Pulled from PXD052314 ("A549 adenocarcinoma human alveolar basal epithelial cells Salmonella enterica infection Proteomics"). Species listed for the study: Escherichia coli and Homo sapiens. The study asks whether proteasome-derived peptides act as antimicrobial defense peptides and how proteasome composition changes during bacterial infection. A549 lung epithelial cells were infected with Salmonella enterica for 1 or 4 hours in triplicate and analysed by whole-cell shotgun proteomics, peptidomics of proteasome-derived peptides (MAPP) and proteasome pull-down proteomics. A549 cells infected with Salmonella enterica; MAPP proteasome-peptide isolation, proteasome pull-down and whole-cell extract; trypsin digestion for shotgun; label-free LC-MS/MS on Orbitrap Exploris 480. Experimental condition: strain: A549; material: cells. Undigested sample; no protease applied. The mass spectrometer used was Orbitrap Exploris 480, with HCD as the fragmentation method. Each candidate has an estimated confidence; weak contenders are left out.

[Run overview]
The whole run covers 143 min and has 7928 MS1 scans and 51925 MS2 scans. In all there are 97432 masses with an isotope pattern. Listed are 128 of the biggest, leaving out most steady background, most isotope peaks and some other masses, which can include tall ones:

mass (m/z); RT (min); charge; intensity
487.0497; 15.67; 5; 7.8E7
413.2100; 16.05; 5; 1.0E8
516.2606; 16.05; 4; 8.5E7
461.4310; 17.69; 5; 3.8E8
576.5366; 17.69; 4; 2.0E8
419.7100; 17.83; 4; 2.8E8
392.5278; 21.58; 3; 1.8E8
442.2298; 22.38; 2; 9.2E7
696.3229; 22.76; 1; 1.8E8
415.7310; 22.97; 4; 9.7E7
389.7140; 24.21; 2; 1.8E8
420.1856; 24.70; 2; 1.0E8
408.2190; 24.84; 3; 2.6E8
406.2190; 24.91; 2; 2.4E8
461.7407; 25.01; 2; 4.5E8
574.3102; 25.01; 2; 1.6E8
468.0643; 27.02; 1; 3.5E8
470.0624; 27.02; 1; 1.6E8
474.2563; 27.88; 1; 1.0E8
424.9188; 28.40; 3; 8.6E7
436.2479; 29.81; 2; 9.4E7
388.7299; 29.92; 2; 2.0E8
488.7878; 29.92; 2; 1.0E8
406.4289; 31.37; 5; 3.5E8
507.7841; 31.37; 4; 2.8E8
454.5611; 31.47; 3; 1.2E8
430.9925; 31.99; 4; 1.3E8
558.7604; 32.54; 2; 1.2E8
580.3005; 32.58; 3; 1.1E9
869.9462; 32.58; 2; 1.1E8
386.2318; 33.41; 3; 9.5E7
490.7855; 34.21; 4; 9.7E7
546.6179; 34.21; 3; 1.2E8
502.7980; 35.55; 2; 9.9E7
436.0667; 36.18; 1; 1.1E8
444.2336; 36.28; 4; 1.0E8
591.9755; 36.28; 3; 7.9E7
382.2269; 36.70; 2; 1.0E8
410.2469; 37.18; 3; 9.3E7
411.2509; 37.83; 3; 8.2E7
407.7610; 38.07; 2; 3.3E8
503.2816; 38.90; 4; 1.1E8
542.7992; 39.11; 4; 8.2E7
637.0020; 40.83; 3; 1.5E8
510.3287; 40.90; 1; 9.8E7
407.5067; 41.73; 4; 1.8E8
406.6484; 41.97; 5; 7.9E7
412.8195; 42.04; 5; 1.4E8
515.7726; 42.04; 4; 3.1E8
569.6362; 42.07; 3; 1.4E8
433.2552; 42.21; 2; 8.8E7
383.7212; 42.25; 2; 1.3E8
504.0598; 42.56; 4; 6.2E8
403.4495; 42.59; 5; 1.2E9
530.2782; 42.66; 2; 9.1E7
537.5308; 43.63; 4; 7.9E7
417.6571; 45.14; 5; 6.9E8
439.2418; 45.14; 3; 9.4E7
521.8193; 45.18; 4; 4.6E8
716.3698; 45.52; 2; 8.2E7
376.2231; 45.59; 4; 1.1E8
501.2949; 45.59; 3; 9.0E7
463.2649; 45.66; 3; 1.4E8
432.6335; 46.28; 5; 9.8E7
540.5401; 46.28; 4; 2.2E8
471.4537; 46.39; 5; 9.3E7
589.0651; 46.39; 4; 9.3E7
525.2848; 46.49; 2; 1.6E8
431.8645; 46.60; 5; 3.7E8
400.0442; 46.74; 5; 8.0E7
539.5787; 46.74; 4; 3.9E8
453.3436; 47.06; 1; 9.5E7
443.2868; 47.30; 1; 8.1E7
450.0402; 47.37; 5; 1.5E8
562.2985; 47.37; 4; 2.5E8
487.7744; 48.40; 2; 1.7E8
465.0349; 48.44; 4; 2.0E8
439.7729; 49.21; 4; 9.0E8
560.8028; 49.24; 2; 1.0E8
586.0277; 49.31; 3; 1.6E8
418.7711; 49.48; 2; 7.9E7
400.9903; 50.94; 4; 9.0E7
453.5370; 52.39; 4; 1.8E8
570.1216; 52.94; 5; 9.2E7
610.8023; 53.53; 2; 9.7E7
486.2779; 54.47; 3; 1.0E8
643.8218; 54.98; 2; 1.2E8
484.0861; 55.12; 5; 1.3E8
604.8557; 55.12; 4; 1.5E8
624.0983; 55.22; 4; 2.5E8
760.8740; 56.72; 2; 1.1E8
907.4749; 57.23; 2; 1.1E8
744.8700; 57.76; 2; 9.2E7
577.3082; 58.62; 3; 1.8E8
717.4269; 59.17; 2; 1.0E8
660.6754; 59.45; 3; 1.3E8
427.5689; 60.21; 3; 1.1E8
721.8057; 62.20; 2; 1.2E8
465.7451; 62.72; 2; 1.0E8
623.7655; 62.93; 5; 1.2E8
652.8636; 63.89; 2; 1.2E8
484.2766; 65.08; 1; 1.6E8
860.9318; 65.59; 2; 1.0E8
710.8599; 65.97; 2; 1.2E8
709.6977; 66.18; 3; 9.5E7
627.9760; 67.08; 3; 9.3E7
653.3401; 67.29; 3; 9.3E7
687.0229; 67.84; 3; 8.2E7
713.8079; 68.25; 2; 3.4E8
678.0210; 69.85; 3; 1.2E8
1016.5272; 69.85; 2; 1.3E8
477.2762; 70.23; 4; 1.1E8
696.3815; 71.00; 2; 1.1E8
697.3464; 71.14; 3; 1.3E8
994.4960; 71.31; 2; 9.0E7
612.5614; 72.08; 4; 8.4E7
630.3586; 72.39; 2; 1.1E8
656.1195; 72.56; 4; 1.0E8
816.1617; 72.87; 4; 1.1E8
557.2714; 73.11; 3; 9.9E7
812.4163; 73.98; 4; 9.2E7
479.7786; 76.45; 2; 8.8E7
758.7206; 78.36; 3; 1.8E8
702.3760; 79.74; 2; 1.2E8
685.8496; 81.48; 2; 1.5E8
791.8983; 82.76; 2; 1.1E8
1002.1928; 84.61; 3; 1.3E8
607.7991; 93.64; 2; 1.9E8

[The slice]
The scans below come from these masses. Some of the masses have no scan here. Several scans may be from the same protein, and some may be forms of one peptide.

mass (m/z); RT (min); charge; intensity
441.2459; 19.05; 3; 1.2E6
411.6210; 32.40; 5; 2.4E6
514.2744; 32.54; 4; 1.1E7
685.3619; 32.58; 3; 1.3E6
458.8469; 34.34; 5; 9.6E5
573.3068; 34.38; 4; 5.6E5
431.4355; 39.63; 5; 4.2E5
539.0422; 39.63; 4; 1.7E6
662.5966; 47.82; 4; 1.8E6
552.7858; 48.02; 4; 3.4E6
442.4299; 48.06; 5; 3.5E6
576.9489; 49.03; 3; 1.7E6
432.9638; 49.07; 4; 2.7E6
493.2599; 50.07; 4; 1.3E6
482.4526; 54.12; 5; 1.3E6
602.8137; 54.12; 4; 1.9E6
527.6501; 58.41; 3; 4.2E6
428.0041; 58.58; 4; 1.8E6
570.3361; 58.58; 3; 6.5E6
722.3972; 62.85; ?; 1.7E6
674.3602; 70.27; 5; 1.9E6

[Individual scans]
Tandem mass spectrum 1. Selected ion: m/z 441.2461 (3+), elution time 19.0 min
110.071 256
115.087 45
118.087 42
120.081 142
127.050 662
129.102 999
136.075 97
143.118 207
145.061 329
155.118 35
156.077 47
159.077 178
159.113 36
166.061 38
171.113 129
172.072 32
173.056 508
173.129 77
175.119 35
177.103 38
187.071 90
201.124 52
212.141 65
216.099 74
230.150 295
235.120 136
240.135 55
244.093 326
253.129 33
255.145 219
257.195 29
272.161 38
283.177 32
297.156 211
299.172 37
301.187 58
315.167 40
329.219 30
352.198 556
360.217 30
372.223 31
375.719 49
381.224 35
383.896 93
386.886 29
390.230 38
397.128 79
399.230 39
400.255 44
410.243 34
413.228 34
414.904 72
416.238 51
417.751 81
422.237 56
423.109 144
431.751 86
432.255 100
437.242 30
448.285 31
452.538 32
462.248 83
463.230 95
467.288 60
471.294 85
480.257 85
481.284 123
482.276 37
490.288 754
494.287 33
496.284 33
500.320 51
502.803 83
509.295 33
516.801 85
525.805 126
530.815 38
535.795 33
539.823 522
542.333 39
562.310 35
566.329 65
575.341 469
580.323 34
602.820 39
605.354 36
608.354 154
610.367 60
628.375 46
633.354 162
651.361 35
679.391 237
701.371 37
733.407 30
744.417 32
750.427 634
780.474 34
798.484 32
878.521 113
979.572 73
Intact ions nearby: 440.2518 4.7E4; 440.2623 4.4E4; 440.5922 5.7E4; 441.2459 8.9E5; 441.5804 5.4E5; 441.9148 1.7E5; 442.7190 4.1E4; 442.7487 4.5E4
Candidate: GDAVTKAAKQPHV - very high
Protein: Proteasome activator complex subunit 1 (PSME1, Q06323)
Peak annotations: 118.087 y1, 255.145 y2, 352.198 y3, 480.257 y4, 608.354 y5, 679.391 y6, 750.427 y7, 375.719 y7^2+, 878.521 y8, 979.572 y9, 490.288 y9^2+, 539.823 y10^2+, 360.217 y10^3+, 575.341 y11^2+, 383.896 y11^3+, 422.237 y12^3+, 173.056 b2, 244.093 b3, 602.820 b12^2+, 462.248 y4-18, 463.230 y4-17, 733.407 y7-17, 481.284 y9-18^2+, 530.815 y10-18^2+, 413.228 b9-17^2+, 145.061 a2, 216.099 a3, 143.118 int AV-28, 159.077 int DA-28, 171.113 int AV, 173.129 int VT-28, 187.071 int DA, 201.124 int VT, 212.141 int TK-18, 230.150 int TK, 235.120 int PH, 272.161 int AVT, 283.177 int TKA-18, 301.187 int TKA, 329.219 int VTK, 372.223 int TKAA, 400.255 int AVTK, 110.071 immonium H

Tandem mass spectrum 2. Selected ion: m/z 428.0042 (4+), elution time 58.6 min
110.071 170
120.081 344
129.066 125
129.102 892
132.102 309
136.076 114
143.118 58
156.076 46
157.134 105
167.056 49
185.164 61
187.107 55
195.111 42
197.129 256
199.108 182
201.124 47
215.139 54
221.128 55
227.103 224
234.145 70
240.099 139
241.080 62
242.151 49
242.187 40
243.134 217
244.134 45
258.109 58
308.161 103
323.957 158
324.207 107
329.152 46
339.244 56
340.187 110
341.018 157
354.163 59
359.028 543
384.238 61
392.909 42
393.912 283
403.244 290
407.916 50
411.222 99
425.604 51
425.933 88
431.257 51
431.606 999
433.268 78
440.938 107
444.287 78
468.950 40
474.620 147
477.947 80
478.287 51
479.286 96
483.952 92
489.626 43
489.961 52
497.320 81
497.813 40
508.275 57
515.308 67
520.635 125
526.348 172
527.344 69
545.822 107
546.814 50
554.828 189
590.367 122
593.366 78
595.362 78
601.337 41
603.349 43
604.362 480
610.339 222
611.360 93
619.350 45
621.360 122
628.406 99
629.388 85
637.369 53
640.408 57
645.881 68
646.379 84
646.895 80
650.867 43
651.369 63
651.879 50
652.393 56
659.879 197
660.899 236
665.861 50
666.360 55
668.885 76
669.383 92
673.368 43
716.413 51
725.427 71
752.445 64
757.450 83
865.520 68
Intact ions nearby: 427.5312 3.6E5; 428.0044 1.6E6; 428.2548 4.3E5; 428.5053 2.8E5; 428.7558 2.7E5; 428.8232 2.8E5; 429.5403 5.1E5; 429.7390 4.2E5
Candidate: QRLKPEIKDVIEQL - very high
Protein: Proteasome activator complex subunit 1 (PSME1, Q06323)
Peak annotations: 132.102 y1, 479.286 y8^2+, 526.348 b4, 752.445 b6, 865.520 b7, 433.268 b7^2+, 497.320 b8^2+, 554.828 b9^2+, 604.362 b10^2+, 403.244 b10^3+, 660.899 b11^2+, 440.938 b11^3+, 725.427 b12^2+, 483.952 b12^3+, 242.151 y2-18, 243.134 y2-17, 545.822 b9-18^2+, 595.362 b10-18^2+, 652.393 b11-17^2+, 716.413 b12-18^2+, 340.187 int PEI

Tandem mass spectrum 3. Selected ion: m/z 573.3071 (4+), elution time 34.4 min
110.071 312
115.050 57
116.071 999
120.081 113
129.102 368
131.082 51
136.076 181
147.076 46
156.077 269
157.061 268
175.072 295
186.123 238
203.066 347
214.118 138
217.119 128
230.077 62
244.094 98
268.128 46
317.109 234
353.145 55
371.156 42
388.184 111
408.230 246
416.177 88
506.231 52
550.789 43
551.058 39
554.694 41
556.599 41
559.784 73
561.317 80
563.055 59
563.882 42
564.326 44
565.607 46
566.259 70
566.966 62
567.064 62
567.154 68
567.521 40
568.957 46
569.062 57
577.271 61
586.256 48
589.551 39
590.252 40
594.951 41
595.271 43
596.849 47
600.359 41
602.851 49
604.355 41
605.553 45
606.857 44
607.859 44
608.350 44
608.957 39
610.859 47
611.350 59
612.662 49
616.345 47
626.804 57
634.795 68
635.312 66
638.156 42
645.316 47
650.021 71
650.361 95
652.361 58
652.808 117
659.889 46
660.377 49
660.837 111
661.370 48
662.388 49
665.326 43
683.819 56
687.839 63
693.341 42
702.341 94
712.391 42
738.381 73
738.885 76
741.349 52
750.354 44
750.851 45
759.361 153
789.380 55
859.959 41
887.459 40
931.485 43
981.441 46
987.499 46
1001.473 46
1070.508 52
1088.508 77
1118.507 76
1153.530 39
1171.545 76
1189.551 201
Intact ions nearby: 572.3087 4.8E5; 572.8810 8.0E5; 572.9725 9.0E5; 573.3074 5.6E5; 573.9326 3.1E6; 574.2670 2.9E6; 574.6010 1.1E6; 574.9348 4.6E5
Candidate: GDAVTKAAKQPHVGDYRQLVH - high
Protein: Proteasome activator complex subunit 1 (PSME1, Q06323)
Peak annotations: 156.077 y1, 408.230 y6^2+, 987.499 y8, 660.837 y11^2+, 859.959 y15^2+, 616.345 y16^3+, 650.021 y17^3+, 244.094 b3, 652.361 b13^2+, 738.381 b15^2+, 712.391 b20^3+, 110.071 immonium H, 136.076 immonium Y, 650.361 y17^3+ isotope, 738.885 b15^2+ isotope

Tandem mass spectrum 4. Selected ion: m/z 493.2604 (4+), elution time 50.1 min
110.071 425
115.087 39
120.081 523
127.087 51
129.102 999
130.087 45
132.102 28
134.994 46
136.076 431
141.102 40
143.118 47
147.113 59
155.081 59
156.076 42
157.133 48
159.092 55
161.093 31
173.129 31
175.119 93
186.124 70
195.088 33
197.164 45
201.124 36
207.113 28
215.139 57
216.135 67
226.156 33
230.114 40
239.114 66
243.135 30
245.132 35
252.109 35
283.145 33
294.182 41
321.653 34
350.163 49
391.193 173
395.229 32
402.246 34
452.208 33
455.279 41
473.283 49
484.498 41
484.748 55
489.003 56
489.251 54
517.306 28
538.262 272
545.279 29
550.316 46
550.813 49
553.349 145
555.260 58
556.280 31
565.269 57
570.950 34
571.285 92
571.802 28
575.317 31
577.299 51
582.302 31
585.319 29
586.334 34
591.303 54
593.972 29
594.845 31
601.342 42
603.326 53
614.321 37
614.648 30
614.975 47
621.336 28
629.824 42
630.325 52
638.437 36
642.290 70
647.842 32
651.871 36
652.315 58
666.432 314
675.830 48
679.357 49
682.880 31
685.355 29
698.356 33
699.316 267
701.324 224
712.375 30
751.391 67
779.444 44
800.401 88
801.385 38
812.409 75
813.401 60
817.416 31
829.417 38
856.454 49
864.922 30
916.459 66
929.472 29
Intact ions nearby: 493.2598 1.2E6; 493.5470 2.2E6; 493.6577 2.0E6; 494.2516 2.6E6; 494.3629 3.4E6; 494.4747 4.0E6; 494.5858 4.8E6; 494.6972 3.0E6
Candidate: KLEGFHTQISKYFSER - very high
Protein: Proteasome activator complex subunit 1 (PSME1, Q06323)
Peak annotations: 175.119 y1, 391.193 y3, 538.262 y4, 701.324 y5, 829.417 y6, 916.459 y7, 629.824 y10^2+, 698.356 y11^2+, 800.401 y13^2+, 864.922 y14^2+, 614.648 y15^3+, 575.317 b5, 712.375 b6, 489.003 p-17^4+, 110.071 immonium H, 120.081 immonium F, 136.076 immonium Y, 489.251 p-17^4+ isotope, 630.325 y10^2+ isotope

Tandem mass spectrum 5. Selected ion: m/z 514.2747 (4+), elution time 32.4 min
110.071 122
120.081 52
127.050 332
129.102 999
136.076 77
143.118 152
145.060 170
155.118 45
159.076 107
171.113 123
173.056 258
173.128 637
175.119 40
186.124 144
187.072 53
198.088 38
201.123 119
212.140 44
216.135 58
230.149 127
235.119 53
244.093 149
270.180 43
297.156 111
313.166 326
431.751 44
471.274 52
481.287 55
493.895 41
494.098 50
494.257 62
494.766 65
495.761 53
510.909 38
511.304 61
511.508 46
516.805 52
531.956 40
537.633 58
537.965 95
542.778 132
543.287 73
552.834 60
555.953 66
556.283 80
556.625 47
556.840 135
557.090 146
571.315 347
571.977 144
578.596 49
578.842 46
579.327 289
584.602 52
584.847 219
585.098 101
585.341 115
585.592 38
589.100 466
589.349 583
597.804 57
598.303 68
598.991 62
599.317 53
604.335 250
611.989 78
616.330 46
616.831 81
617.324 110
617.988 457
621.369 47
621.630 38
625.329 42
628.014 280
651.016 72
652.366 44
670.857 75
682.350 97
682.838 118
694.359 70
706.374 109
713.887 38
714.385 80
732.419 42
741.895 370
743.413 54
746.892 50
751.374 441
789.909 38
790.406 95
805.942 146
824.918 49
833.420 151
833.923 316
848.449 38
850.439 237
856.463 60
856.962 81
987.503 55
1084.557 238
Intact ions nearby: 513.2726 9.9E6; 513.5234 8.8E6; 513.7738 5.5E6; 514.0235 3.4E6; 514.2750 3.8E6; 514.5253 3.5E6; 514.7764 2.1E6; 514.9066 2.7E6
Relative to scan 3, this peptide measures about 236.13 Da lighter. Recurring here: scan 3's b3 and b13^2+. Shifted by that mass, divided by the ion's charge: scan 3's y8 to 751.374 (y6 here), y11^2+ to 542.778 (y9^2+ here), y15^2+ to 741.895 (y13^2+ here), y16^3+ to 537.633 (y14^3+ here), y17^3+ to 571.315 (y15^3+ here).
Candidate: GDAVTKAAKQPHVGDYRQL - very high
Protein: Proteasome activator complex subunit 1 (PSME1, Q06323)
Peak annotations: 579.327 y4, 694.359 y5, 751.374 y6, 850.439 y7, 987.503 y8, 494.257 y8^2+, 1084.557 y9, 542.778 y9^2+, 670.857 y11^2+, 706.374 y12^2+, 741.895 y13^2+, 805.942 y14^2+, 537.633 y14^3+, 856.463 y15^2+, 571.315 y15^3+, 604.335 y16^3+, 628.014 y17^3+, 173.056 b2, 244.093 b3, 714.385 b8, 652.366 b13^2+, 598.991 b17^3+, 833.420 y7-17, 597.804 y10-18^2+, 598.303 y10-17^2+, 625.329 b7-18, 313.166 b7-18^2+, 145.060 a2, 110.071 immonium H, 136.076 immonium Y, 537.965 y14^3+ isotope, 856.962 y15^2+ isotope

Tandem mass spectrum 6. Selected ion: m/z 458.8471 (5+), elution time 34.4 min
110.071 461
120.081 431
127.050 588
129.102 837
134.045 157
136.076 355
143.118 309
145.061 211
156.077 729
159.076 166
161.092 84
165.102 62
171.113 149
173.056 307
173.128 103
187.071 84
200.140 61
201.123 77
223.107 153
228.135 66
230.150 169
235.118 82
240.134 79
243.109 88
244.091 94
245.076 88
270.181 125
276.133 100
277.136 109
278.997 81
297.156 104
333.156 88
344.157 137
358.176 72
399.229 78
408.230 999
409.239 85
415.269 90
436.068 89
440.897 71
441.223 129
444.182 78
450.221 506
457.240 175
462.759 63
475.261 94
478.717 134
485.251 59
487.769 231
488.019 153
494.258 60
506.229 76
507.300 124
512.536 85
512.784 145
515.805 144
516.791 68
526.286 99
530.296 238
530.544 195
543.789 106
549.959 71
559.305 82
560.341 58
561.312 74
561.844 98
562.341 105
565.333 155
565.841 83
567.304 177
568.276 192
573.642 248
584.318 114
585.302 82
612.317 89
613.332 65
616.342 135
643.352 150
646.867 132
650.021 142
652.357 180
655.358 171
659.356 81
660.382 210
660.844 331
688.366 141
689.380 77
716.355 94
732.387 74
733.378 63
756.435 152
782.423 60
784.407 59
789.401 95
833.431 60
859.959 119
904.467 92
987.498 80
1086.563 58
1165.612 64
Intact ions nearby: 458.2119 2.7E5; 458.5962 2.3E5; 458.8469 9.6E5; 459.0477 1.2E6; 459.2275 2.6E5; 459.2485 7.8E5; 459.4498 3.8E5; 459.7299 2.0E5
The same neutral mass as scan 3, at another charge and at about the same time. Shared peaks include that scan's b13^2+, y1, y6^2+, y8, y11^2+, y15^2+, y16^3+ and y17^3+.
Candidate: GDAVTKAAKQPHVGDYRQLVH - very high
Protein: Proteasome activator complex subunit 1 (PSME1, Q06323)
Peak annotations: 156.077 y1, 408.230 y6^2+, 987.498 y8, 494.258 y8^2+, 1086.563 y9, 543.789 y9^2+, 612.317 y10^2+, 660.844 y11^2+, 440.897 y11^3+, 526.286 y13^3+, 549.959 y14^3+, 859.959 y15^2+, 573.642 y15^3+, 616.342 y16^3+, 650.021 y17^3+, 173.056 b2, 244.091 b3, 643.352 b7, 652.357 b13^2+, 240.134 y4-17^2+, 485.251 y8-18^2+, 716.355 y12-17^2+, 145.061 a2, 561.312 int YRQL, 110.071 immonium H, 136.076 immonium Y

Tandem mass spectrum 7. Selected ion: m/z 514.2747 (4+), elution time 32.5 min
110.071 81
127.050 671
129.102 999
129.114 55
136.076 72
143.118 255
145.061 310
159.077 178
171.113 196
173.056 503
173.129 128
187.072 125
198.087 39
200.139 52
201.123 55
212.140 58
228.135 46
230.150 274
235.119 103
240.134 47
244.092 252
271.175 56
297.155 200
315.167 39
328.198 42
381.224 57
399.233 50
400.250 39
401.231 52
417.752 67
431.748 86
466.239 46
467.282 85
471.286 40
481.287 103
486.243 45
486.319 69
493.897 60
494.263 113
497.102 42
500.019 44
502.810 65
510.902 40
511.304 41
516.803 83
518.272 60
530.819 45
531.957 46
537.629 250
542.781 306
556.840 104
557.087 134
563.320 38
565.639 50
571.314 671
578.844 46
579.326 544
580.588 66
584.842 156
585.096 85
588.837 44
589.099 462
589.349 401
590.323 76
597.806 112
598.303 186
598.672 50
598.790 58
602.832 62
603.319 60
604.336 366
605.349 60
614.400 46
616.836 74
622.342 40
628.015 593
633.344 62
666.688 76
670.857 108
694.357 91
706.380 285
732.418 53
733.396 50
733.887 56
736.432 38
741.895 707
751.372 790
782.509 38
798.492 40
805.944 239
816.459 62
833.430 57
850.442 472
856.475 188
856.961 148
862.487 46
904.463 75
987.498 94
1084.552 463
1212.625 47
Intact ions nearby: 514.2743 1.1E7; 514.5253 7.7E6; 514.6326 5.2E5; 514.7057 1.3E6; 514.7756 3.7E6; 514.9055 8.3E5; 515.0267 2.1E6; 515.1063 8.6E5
Same precursor as scan 5 and at about the same time. Shared peaks include scan 5's y12^2+, y13^2+, y14^2+, y14^3+, y15^2+, y15^3+, y16^3+ and y17^3+.
Candidate: GDAVTKAAKQPHVGDYRQL - very high
Protein: Proteasome activator complex subunit 1 (PSME1, Q06323)
Peak annotations: 579.326 y4, 694.357 y5, 751.372 y6, 850.442 y7, 987.498 y8, 494.263 y8^2+, 1084.552 y9, 542.781 y9^2+, 1212.625 y10, 670.857 y11^2+, 706.380 y12^2+, 741.895 y13^2+, 805.944 y14^2+, 537.629 y14^3+, 856.475 y15^2+, 571.314 y15^3+, 604.336 y16^3+, 628.015 y17^3+, 500.019 y18^4+, 173.056 b2, 244.092 b3, 602.832 b12^2+, 399.233 y3-17, 833.430 y7-17, 597.806 y10-18^2+, 598.303 y10-17^2+, 145.061 a2, 143.118 int AV-28, 159.077 int DA-28, 171.113 int AV, 173.129 int VT-28, 187.072 int DA, 200.139 int KA, 201.123 int VT, 212.140 int TK-18, 230.150 int TK, 235.119 int PH, 271.175 int KAA, 328.198 int AKQ, 110.071 immonium H, 129.114 immonium R, 136.076 immonium Y

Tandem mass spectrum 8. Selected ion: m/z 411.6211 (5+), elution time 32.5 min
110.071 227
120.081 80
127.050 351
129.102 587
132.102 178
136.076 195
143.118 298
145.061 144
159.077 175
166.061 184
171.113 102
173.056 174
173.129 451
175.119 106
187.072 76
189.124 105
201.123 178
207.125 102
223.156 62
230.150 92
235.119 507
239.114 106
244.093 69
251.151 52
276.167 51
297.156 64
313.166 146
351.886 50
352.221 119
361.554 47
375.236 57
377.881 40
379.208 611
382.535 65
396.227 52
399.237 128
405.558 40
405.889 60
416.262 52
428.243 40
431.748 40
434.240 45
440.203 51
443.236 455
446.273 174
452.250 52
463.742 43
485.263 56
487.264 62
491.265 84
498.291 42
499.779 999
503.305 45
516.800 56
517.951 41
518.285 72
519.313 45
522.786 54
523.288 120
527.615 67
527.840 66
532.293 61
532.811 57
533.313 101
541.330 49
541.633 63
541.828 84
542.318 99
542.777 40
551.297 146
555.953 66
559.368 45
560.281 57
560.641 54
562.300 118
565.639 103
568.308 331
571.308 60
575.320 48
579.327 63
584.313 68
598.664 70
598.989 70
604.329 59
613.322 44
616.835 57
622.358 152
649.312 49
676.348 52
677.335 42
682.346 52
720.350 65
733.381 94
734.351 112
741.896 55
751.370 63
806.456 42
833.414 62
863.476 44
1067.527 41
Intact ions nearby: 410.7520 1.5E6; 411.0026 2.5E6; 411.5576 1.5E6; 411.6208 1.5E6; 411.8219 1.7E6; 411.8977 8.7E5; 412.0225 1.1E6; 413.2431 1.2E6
Same neutral mass as scan 5, in a different charge state and at about the same time. Recurring here: scan 5's b3, b17^3+, y4, y6, y9^2+, y13^2+, y15^3+ and y16^3+.
Candidate: GDAVTKAAKQPHVGDYRQL - very high
Protein: Proteasome activator complex subunit 1 (PSME1, Q06323)
Peak annotations: 132.102 y1, 416.262 y3, 579.327 y4, 751.370 y6, 542.777 y9^2+, 741.896 y13^2+, 571.308 y15^3+, 604.329 y16^3+, 173.056 b2, 244.093 b3, 598.989 b17^3+, 399.237 y3-17, 562.300 y4-17, 676.348 y5-18, 677.335 y5-17, 734.351 y6-17, 833.414 y7-17, 1067.527 y9-17, 733.381 y13-17^2+, 313.166 b7-18^2+, 145.061 a2, 110.071 immonium H, 136.076 immonium Y

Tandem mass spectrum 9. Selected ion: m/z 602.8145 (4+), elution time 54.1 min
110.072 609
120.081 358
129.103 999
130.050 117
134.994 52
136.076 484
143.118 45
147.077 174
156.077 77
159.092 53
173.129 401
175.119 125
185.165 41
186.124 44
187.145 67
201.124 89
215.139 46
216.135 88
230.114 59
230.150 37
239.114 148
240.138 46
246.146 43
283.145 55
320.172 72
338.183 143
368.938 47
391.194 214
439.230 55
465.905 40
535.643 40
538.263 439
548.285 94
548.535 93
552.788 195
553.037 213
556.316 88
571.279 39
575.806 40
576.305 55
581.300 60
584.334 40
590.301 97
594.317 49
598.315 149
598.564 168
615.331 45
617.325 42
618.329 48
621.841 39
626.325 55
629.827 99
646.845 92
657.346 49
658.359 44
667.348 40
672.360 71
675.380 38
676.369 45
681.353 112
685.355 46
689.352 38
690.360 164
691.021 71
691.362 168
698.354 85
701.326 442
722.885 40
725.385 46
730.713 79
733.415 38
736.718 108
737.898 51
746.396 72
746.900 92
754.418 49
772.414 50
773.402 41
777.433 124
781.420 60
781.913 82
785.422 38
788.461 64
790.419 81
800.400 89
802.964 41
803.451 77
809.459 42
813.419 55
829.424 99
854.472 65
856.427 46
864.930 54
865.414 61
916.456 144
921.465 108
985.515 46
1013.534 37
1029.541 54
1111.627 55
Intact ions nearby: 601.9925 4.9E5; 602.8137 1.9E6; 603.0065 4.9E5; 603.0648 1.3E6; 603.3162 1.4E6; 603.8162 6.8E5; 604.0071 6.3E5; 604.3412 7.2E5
Relative to scan 4, this peptide measures about 438.22 Da heavier. Recurring here: scan 4's y4, y5, y6, y7, y10^2+, y11^2+, y13^2+ and y14^2+. Moved by the same mass: that scan's b5 to 1013.534 (b9 here).
Candidate: SLHTKLEGFHTQISKYFSER - very high
Protein: Proteasome activator complex subunit 1 (PSME1, Q06323)
Peak annotations: 175.119 y1, 391.194 y3, 538.263 y4, 701.326 y5, 829.424 y6, 916.456 y7, 1029.541 y8, 629.827 y10^2+, 698.354 y11^2+, 465.905 y11^3+, 800.400 y13^2+, 864.930 y14^2+, 921.465 y15^2+, 985.515 y16^2+, 657.346 y16^3+, 691.021 y17^3+, 736.718 y18^3+, 552.788 y18^4+, 201.124 b2, 338.183 b3, 439.230 b4, 809.459 b7, 1013.534 b9, 575.806 b10^2+, 626.325 b11^2+, 690.360 b12^2+, 746.900 b13^2+, 790.419 b14^2+, 854.472 b15^2+, 689.352 y11-18^2+, 320.172 b3-18, 617.325 b11-18^2+, 681.353 b12-18^2+, 737.898 b13-18^2+, 781.420 b14-18^2+, 781.913 b14-17^2+, 173.129 a2, 598.315 p-18^4+, 598.564 p-17^4+, 216.135 int SK, 230.114 int TQ, 230.150 int TK, 239.114 int HT, 110.072 immonium H, 120.081 immonium F, 136.076 immonium Y, 553.037 y18^4+ isotope, 576.305 b10^2+ isotope, 691.362 y17^3+ isotope

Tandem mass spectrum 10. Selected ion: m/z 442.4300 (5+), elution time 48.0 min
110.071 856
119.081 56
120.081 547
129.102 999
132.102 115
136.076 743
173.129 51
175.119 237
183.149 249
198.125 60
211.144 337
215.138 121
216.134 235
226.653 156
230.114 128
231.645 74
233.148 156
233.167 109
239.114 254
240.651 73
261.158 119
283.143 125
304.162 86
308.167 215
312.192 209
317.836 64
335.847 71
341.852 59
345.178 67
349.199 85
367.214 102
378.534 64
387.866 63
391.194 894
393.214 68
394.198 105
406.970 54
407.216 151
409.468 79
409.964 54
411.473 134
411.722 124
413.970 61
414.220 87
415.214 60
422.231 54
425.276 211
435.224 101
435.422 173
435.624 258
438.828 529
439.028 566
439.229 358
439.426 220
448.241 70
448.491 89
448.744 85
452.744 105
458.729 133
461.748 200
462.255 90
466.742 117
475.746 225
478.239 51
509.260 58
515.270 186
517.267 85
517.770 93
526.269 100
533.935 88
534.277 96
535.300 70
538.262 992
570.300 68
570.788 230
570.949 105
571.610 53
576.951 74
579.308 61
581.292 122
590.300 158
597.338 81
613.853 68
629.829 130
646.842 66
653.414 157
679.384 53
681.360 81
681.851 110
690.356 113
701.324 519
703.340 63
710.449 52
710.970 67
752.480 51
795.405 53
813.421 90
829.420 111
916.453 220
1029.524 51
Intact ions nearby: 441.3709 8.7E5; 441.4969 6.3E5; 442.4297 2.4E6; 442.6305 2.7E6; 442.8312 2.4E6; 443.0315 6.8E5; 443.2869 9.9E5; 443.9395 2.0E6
Against scan 9, the neutral mass is about 200.12 Da lighter. The peaks in common include scan 9's y1, y3, y4, y5, y6, y7 and y10^2+. Shifted by that mass, divided by the ion's charge: that scan's b4 to 239.114 (b2 here), b9 to 813.421 (b7 here), b10^2+ to 475.746 (b8^2+ here), b11^2+ to 526.269 (b9^2+ here), b12^2+ to 590.300 (b10^2+ here).
Candidate: HTKLEGFHTQISKYFSER - very high
Protein: Proteasome activator complex subunit 1 (PSME1, Q06323)
Peak annotations: 175.119 y1, 304.162 y2, 391.194 y3, 538.262 y4, 701.324 y5, 829.420 y6, 415.214 y6^2+, 916.453 y7, 458.729 y7^2+, 515.270 y8^2+, 579.308 y9^2+, 629.829 y10^2+, 533.935 y13^3+, 576.951 y14^3+, 239.114 b2, 367.214 b3, 240.651 b4^2+, 813.421 b7, 407.216 b7^2+, 475.746 b8^2+, 526.269 b9^2+, 590.300 b10^2+, 646.842 b11^2+, 690.356 b12^2+, 570.300 y9-18^2+, 570.788 y9-17^2+, 349.199 b3-18, 231.645 b4-18^2+, 466.742 b8-18^2+, 517.267 b9-18^2+, 581.292 b10-18^2+, 681.360 b12-18^2+, 681.851 b12-17^2+, 438.828 p-18^5+, 439.028 p-17^5+, 198.125 int SK-18, 216.134 int SK, 230.114 int TQ, 110.071 immonium H, 120.081 immonium F, 136.076 immonium Y, 439.229 p-17^5+ isotope, 439.426 p-17^5+ 2nd isotope, 517.770 b9-18^2+ isotope

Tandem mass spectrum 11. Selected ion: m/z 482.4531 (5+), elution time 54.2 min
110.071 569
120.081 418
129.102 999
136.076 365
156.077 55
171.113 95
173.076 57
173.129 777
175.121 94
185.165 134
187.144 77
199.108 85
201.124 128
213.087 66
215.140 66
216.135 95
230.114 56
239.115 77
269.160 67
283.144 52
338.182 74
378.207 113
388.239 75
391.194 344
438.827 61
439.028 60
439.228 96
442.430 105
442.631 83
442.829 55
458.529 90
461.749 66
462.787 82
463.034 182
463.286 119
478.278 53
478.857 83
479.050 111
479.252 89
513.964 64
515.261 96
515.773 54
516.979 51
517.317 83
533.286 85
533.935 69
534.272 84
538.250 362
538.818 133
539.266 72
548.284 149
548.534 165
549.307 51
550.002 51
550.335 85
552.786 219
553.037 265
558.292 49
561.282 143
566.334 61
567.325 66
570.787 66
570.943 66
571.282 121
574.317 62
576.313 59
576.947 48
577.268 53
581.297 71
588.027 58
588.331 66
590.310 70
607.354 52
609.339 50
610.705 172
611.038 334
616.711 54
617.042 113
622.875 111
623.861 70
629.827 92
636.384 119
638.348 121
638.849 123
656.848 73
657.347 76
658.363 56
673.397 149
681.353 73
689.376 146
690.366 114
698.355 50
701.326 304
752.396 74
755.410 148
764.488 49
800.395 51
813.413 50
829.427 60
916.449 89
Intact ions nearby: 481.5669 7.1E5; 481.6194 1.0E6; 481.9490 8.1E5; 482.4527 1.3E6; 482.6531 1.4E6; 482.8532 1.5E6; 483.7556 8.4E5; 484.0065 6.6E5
Same neutral mass as scan 9, at another charge and at about the same time. Shared peaks include that scan's y3, y5, y6, y7, y10^2+, y11^2+, y13^2+ and y16^3+.
Candidate: SLHTKLEGFHTQISKYFSER - very high
Protein: Proteasome activator complex subunit 1 (PSME1, Q06323)
Peak annotations: 175.121 y1, 391.194 y3, 701.326 y5, 829.427 y6, 916.449 y7, 629.827 y10^2+, 698.355 y11^2+, 800.395 y13^2+, 533.935 y13^3+, 576.947 y14^3+, 657.347 y16^3+, 442.430 y18^5+, 201.124 b2, 338.182 b3, 439.228 b4, 567.325 b5, 690.366 b12^2+, 570.787 y9-17^2+, 549.307 b5-18, 681.353 b12-18^2+, 173.129 a2, 478.857 p-18^5+, 479.050 p-17^5+, 110.071 immonium H, 120.081 immonium F, 136.076 immonium Y, 442.631 y18^5+ isotope, 442.829 y18^5+ 2nd isotope, 479.252 p-17^5+ isotope, 534.272 y13^3+ isotope

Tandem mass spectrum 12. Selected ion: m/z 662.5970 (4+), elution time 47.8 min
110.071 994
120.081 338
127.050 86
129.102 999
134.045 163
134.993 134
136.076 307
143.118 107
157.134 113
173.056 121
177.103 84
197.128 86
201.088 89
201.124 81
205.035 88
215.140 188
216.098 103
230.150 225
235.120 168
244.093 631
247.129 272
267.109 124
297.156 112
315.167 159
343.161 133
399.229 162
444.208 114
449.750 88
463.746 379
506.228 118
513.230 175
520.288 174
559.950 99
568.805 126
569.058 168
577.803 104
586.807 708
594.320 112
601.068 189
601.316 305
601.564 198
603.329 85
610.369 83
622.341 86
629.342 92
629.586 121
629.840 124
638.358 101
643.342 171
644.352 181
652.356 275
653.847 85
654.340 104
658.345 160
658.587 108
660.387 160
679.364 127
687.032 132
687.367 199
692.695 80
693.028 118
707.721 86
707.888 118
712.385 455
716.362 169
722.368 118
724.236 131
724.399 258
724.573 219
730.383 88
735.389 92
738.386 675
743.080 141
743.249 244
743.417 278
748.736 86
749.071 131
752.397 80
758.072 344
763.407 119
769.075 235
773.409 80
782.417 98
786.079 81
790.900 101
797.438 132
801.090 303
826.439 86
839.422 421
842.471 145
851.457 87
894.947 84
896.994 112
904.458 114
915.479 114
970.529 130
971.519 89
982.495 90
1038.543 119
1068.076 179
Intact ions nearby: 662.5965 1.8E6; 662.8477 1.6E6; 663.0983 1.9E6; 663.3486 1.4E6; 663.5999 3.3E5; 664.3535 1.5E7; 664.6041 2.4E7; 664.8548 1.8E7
Compared with scan 3, the neutral mass is about 357.16 Da heavier. Shared peaks include that scan's b3, b13^2+, b15^2+ and b20^3+. Moved by the same mass, divided by the ion's charge: that scan's y1 to 513.230 (y4 here), y6^2+ to 586.807 (y9^2+ here), y11^2+ to 839.422 (y14^2+ here), y15^2+ to 1038.543 (y18^2+ here), y16^3+ to 735.389 (y19^3+ here).
Candidate: GDAVTKAAKQPHVGDYRQLVHELD - very high
Protein: Proteasome activator complex subunit 1 (PSME1, Q06323)
Peak annotations: 134.045 y1, 247.129 y2, 513.230 y4, 586.807 y9^2+, 722.368 y12^2+, 790.900 y13^2+, 839.422 y14^2+, 559.950 y14^3+, 1038.543 y18^2+, 692.695 y18^3+, 735.389 y19^3+, 769.075 y20^3+, 173.056 b2, 244.093 b3, 343.161 b4, 444.208 b5, 643.342 b7, 842.471 b9, 970.529 b10, 652.356 b13^2+, 738.386 b15^2+, 679.364 b19^3+, 1068.076 b20^2+, 712.385 b20^3+, 758.072 b21^3+, 801.090 b22^3+, 577.803 y9-18^2+, 894.947 y15-17^2+, 594.320 b12-17^2+, 216.098 a3, 315.167 a4, 658.345 p-17^4+, 201.124 int VT, 230.150 int TK, 235.120 int PH, 267.109 int HE, 110.071 immonium H, 136.076 immonium Y, 693.028 y18^3+ isotope

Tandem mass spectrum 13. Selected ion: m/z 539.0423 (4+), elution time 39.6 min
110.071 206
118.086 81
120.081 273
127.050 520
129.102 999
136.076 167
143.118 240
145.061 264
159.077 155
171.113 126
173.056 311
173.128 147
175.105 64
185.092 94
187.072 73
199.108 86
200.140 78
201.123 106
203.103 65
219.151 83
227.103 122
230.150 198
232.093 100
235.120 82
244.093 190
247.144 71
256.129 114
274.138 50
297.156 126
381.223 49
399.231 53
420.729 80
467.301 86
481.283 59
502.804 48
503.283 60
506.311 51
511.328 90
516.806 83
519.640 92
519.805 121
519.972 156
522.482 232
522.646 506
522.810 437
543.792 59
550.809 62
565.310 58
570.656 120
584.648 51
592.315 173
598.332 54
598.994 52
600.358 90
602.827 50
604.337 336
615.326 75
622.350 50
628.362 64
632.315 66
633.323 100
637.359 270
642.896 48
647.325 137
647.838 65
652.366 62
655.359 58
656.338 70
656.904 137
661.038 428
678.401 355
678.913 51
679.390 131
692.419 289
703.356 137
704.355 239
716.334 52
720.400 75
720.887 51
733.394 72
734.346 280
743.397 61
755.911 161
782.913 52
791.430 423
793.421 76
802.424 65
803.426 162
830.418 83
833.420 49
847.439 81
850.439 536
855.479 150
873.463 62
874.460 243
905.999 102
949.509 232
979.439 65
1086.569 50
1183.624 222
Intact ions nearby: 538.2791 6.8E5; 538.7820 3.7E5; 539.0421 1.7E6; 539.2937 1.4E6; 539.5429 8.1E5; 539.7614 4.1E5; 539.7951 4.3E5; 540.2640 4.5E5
Relative to scan 5, the neutral mass is about 99.07 Da heavier. The peaks in common include scan 5's b2, b3 and b13^2+. Moved by the same mass: that scan's y4 to 678.401 (y5 here), y5 to 793.421 (y6 here), y6 to 850.439 (y7 here), y7 to 949.509 (y8 here), y8 to 1086.569 (y9 here).
Candidate: GDAVTKAAKQPHVGDYRQLV - very high
Protein: Proteasome activator complex subunit 1 (PSME1, Q06323)
Peak annotations: 118.086 y1, 678.401 y5, 793.421 y6, 850.439 y7, 949.509 y8, 1086.569 y9, 543.792 y9^2+, 1183.624 y10, 592.315 y10^2+, 656.338 y11^2+, 720.400 y12^2+, 755.911 y13^2+, 791.430 y14^2+, 855.479 y15^2+, 570.656 y15^3+, 905.999 y16^2+, 604.337 y16^3+, 637.359 y17^3+, 661.038 y18^3+, 173.056 b2, 244.093 b3, 602.827 b12^2+, 652.366 b13^2+, 833.420 y7-17, 647.838 y11-17^2+, 782.913 y14-17^2+, 145.061 a2, 110.071 immonium H, 136.076 immonium Y

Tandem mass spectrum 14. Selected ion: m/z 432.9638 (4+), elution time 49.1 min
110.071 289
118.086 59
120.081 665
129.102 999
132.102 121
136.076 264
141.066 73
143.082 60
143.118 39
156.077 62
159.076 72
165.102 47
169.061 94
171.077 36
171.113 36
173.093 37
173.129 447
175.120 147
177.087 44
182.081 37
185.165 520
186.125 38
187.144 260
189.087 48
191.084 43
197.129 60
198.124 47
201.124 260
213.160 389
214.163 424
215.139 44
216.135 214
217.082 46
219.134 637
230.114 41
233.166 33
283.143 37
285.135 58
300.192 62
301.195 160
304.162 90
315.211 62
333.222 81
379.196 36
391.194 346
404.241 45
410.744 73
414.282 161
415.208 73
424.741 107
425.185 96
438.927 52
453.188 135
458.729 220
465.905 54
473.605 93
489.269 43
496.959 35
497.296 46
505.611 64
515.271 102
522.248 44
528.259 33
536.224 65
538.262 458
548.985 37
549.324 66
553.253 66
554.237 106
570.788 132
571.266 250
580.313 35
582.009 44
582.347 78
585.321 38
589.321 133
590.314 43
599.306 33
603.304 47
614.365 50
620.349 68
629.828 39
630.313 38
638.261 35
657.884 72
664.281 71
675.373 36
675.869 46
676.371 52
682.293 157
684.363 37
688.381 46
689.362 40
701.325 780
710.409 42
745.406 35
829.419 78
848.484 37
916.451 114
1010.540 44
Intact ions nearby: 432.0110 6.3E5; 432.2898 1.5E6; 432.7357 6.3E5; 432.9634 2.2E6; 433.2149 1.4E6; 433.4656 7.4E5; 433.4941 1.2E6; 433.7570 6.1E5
Relative to scan 4, the neutral mass is about 241.19 Da lighter. Recurring here: that scan's y1, y3, y4, y5, y6, y7 and y10^2+.
Candidate: EGFHTQISKYFSER - very high
Protein: Proteasome activator complex subunit 1 (PSME1, Q06323)
Peak annotations: 175.120 y1, 304.162 y2, 391.194 y3, 538.262 y4, 701.325 y5, 829.419 y6, 916.451 y7, 458.729 y7^2+, 515.271 y8^2+, 629.828 y10^2+, 465.905 y11^3+, 570.788 y9-17^2+, 169.061 b2-18, 453.188 b4-18, 554.237 b5-18, 682.293 b6-18, 159.076 a2, 379.196 int SKY, 110.071 immonium H, 120.081 immonium F, 136.076 immonium Y

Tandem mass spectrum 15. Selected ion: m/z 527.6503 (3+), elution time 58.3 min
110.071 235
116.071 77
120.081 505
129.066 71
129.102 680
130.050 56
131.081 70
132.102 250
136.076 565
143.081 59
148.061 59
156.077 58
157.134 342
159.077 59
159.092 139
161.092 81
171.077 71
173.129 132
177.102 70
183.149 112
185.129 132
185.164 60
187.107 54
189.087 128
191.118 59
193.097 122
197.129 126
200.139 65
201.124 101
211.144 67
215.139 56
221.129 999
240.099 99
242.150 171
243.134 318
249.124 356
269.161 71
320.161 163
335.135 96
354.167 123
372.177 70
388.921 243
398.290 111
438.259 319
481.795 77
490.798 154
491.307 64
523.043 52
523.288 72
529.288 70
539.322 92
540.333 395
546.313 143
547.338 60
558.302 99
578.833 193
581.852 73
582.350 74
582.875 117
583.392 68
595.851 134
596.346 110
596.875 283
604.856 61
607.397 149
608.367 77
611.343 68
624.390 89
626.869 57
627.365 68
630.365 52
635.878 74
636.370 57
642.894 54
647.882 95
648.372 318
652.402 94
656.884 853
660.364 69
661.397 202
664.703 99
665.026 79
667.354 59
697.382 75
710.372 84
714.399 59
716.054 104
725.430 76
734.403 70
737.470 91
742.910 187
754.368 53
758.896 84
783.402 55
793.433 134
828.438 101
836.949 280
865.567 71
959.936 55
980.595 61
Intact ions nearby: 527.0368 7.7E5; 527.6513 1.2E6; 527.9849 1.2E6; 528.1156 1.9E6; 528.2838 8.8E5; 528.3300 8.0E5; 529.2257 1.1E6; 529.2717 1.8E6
Compared with scan 2, the neutral mass is about 128.06 Da lighter. Recurring here: that scan's y1. Moved by the same mass, divided by the ion's charge: scan 2's b4 to 398.290 (b3 here), b6 to 624.390 (b5 here), b7 to 737.470 (b6 here), b9^2+ to 490.798 (b8^2+ here), b10^2+ to 540.333 (b9^2+ here).
Candidate: RLKPEIKDVIEQL - very high
Protein: Proteasome activator complex subunit 1 (PSME1, Q06323)
Peak annotations: 132.102 y1, 398.290 b3, 624.390 b5, 737.470 b6, 865.567 b7, 980.595 b8, 490.798 b8^2+, 540.333 b9^2+, 596.875 b10^2+, 661.397 b11^2+, 725.430 b12^2+, 242.150 y2-18, 243.134 y2-17, 372.177 y3-17, 481.795 b8-18^2+, 652.402 b11-18^2+

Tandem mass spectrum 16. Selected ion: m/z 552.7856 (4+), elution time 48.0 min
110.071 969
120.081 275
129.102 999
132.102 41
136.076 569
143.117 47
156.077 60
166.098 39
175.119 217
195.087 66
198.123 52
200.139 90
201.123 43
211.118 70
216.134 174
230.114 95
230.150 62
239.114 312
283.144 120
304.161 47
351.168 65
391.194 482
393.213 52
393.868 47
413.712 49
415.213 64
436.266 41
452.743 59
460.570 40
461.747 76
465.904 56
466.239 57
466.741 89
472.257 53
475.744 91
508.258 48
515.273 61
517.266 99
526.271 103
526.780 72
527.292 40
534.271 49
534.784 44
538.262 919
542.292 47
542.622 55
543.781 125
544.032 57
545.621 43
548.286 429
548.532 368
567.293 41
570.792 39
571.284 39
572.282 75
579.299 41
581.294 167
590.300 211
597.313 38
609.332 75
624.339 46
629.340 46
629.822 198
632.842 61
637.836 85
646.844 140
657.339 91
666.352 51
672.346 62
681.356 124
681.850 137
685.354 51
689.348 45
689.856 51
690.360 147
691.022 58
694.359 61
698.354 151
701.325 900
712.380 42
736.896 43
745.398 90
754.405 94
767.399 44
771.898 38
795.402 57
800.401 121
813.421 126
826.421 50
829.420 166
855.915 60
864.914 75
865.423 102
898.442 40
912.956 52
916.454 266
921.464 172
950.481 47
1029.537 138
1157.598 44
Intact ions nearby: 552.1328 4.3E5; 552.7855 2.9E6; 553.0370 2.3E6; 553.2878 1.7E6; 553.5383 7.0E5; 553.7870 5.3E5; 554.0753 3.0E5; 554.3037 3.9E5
Same neutral mass as scan 10, at another charge and at about the same time. Shared peaks include that scan's y4, y5, y6, y6^2+, y7, y8^2+, y9^2+ and y10^2+.
Candidate: HTKLEGFHTQISKYFSER - very high
Protein: Proteasome activator complex subunit 1 (PSME1, Q06323)
Peak annotations: 175.119 y1, 304.161 y2, 391.194 y3, 538.262 y4, 701.325 y5, 351.168 y5^2+, 829.420 y6, 415.213 y6^2+, 916.454 y7, 1029.537 y8, 515.273 y8^2+, 1157.598 y9, 579.299 y9^2+, 629.822 y10^2+, 698.354 y11^2+, 465.904 y11^3+, 771.898 y12^2+, 800.401 y13^2+, 864.914 y14^2+, 921.464 y15^2+, 657.339 y16^3+, 691.022 y17^3+, 239.114 b2, 609.332 b5, 666.352 b6, 813.421 b7, 950.481 b8, 475.744 b8^2+, 526.271 b9^2+, 590.300 b10^2+, 393.868 b10^3+, 646.844 b11^2+, 690.360 b12^2+, 460.570 b12^3+, 754.405 b13^2+, 898.442 y7-18, 570.792 y9-17^2+, 689.348 y11-18^2+, 855.915 y14-18^2+, 912.956 y15-17^2+, 795.402 b7-18, 466.741 b8-18^2+, 517.266 b9-18^2+, 581.294 b10-18^2+, 637.836 b11-18^2+, 681.356 b12-18^2+, 681.850 b12-17^2+, 745.398 b13-18^2+, 211.118 a2, 548.286 p-18^4+, 548.532 p-17^4+, 198.123 int SK-18, 201.123 int IS, 216.134 int SK, 230.114 int TQ, 230.150 int TK, 110.071 immonium H, 120.081 immonium F, 136.076 immonium Y, 466.239 y11^3+ isotope, 865.423 y14^2+ isotope

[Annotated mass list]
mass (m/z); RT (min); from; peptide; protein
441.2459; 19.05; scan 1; GDAVTKAAKQPHV; PSME1
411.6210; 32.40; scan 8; GDAVTKAAKQPHVGDYRQL; PSME1
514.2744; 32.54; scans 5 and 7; GDAVTKAAKQPHVGDYRQL; PSME1
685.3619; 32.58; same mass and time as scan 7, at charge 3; GDAVTKAAKQPHVGDYRQL; PSME1
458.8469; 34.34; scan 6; GDAVTKAAKQPHVGDYRQLVH; PSME1
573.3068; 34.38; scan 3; GDAVTKAAKQPHVGDYRQLVH; PSME1
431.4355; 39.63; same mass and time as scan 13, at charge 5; GDAVTKAAKQPHVGDYRQLV; PSME1
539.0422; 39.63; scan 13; GDAVTKAAKQPHVGDYRQLV; PSME1
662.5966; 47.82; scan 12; GDAVTKAAKQPHVGDYRQLVHELD; PSME1
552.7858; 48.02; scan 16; HTKLEGFHTQISKYFSER; PSME1
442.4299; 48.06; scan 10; HTKLEGFHTQISKYFSER; PSME1
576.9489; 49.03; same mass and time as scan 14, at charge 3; EGFHTQISKYFSER; PSME1
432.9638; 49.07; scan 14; EGFHTQISKYFSER; PSME1
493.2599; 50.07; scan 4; KLEGFHTQISKYFSER; PSME1
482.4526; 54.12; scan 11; SLHTKLEGFHTQISKYFSER; PSME1
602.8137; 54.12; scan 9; SLHTKLEGFHTQISKYFSER; PSME1
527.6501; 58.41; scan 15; RLKPEIKDVIEQL; PSME1
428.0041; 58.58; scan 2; QRLKPEIKDVIEQL; PSME1
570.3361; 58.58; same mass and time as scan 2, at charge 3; QRLKPEIKDVIEQL; PSME1
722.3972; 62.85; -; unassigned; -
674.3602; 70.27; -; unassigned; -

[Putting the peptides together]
- Scans 1, 2, 3, 4, 5, 6, 7, 8, 9, 10, 11, 12, 13, 14, 15 and 16: 11 peptides of Proteasome activator complex subunit 1 (PSME1, Q06323). These scans cover residues 115-128 and 162-205 of its 249 residues.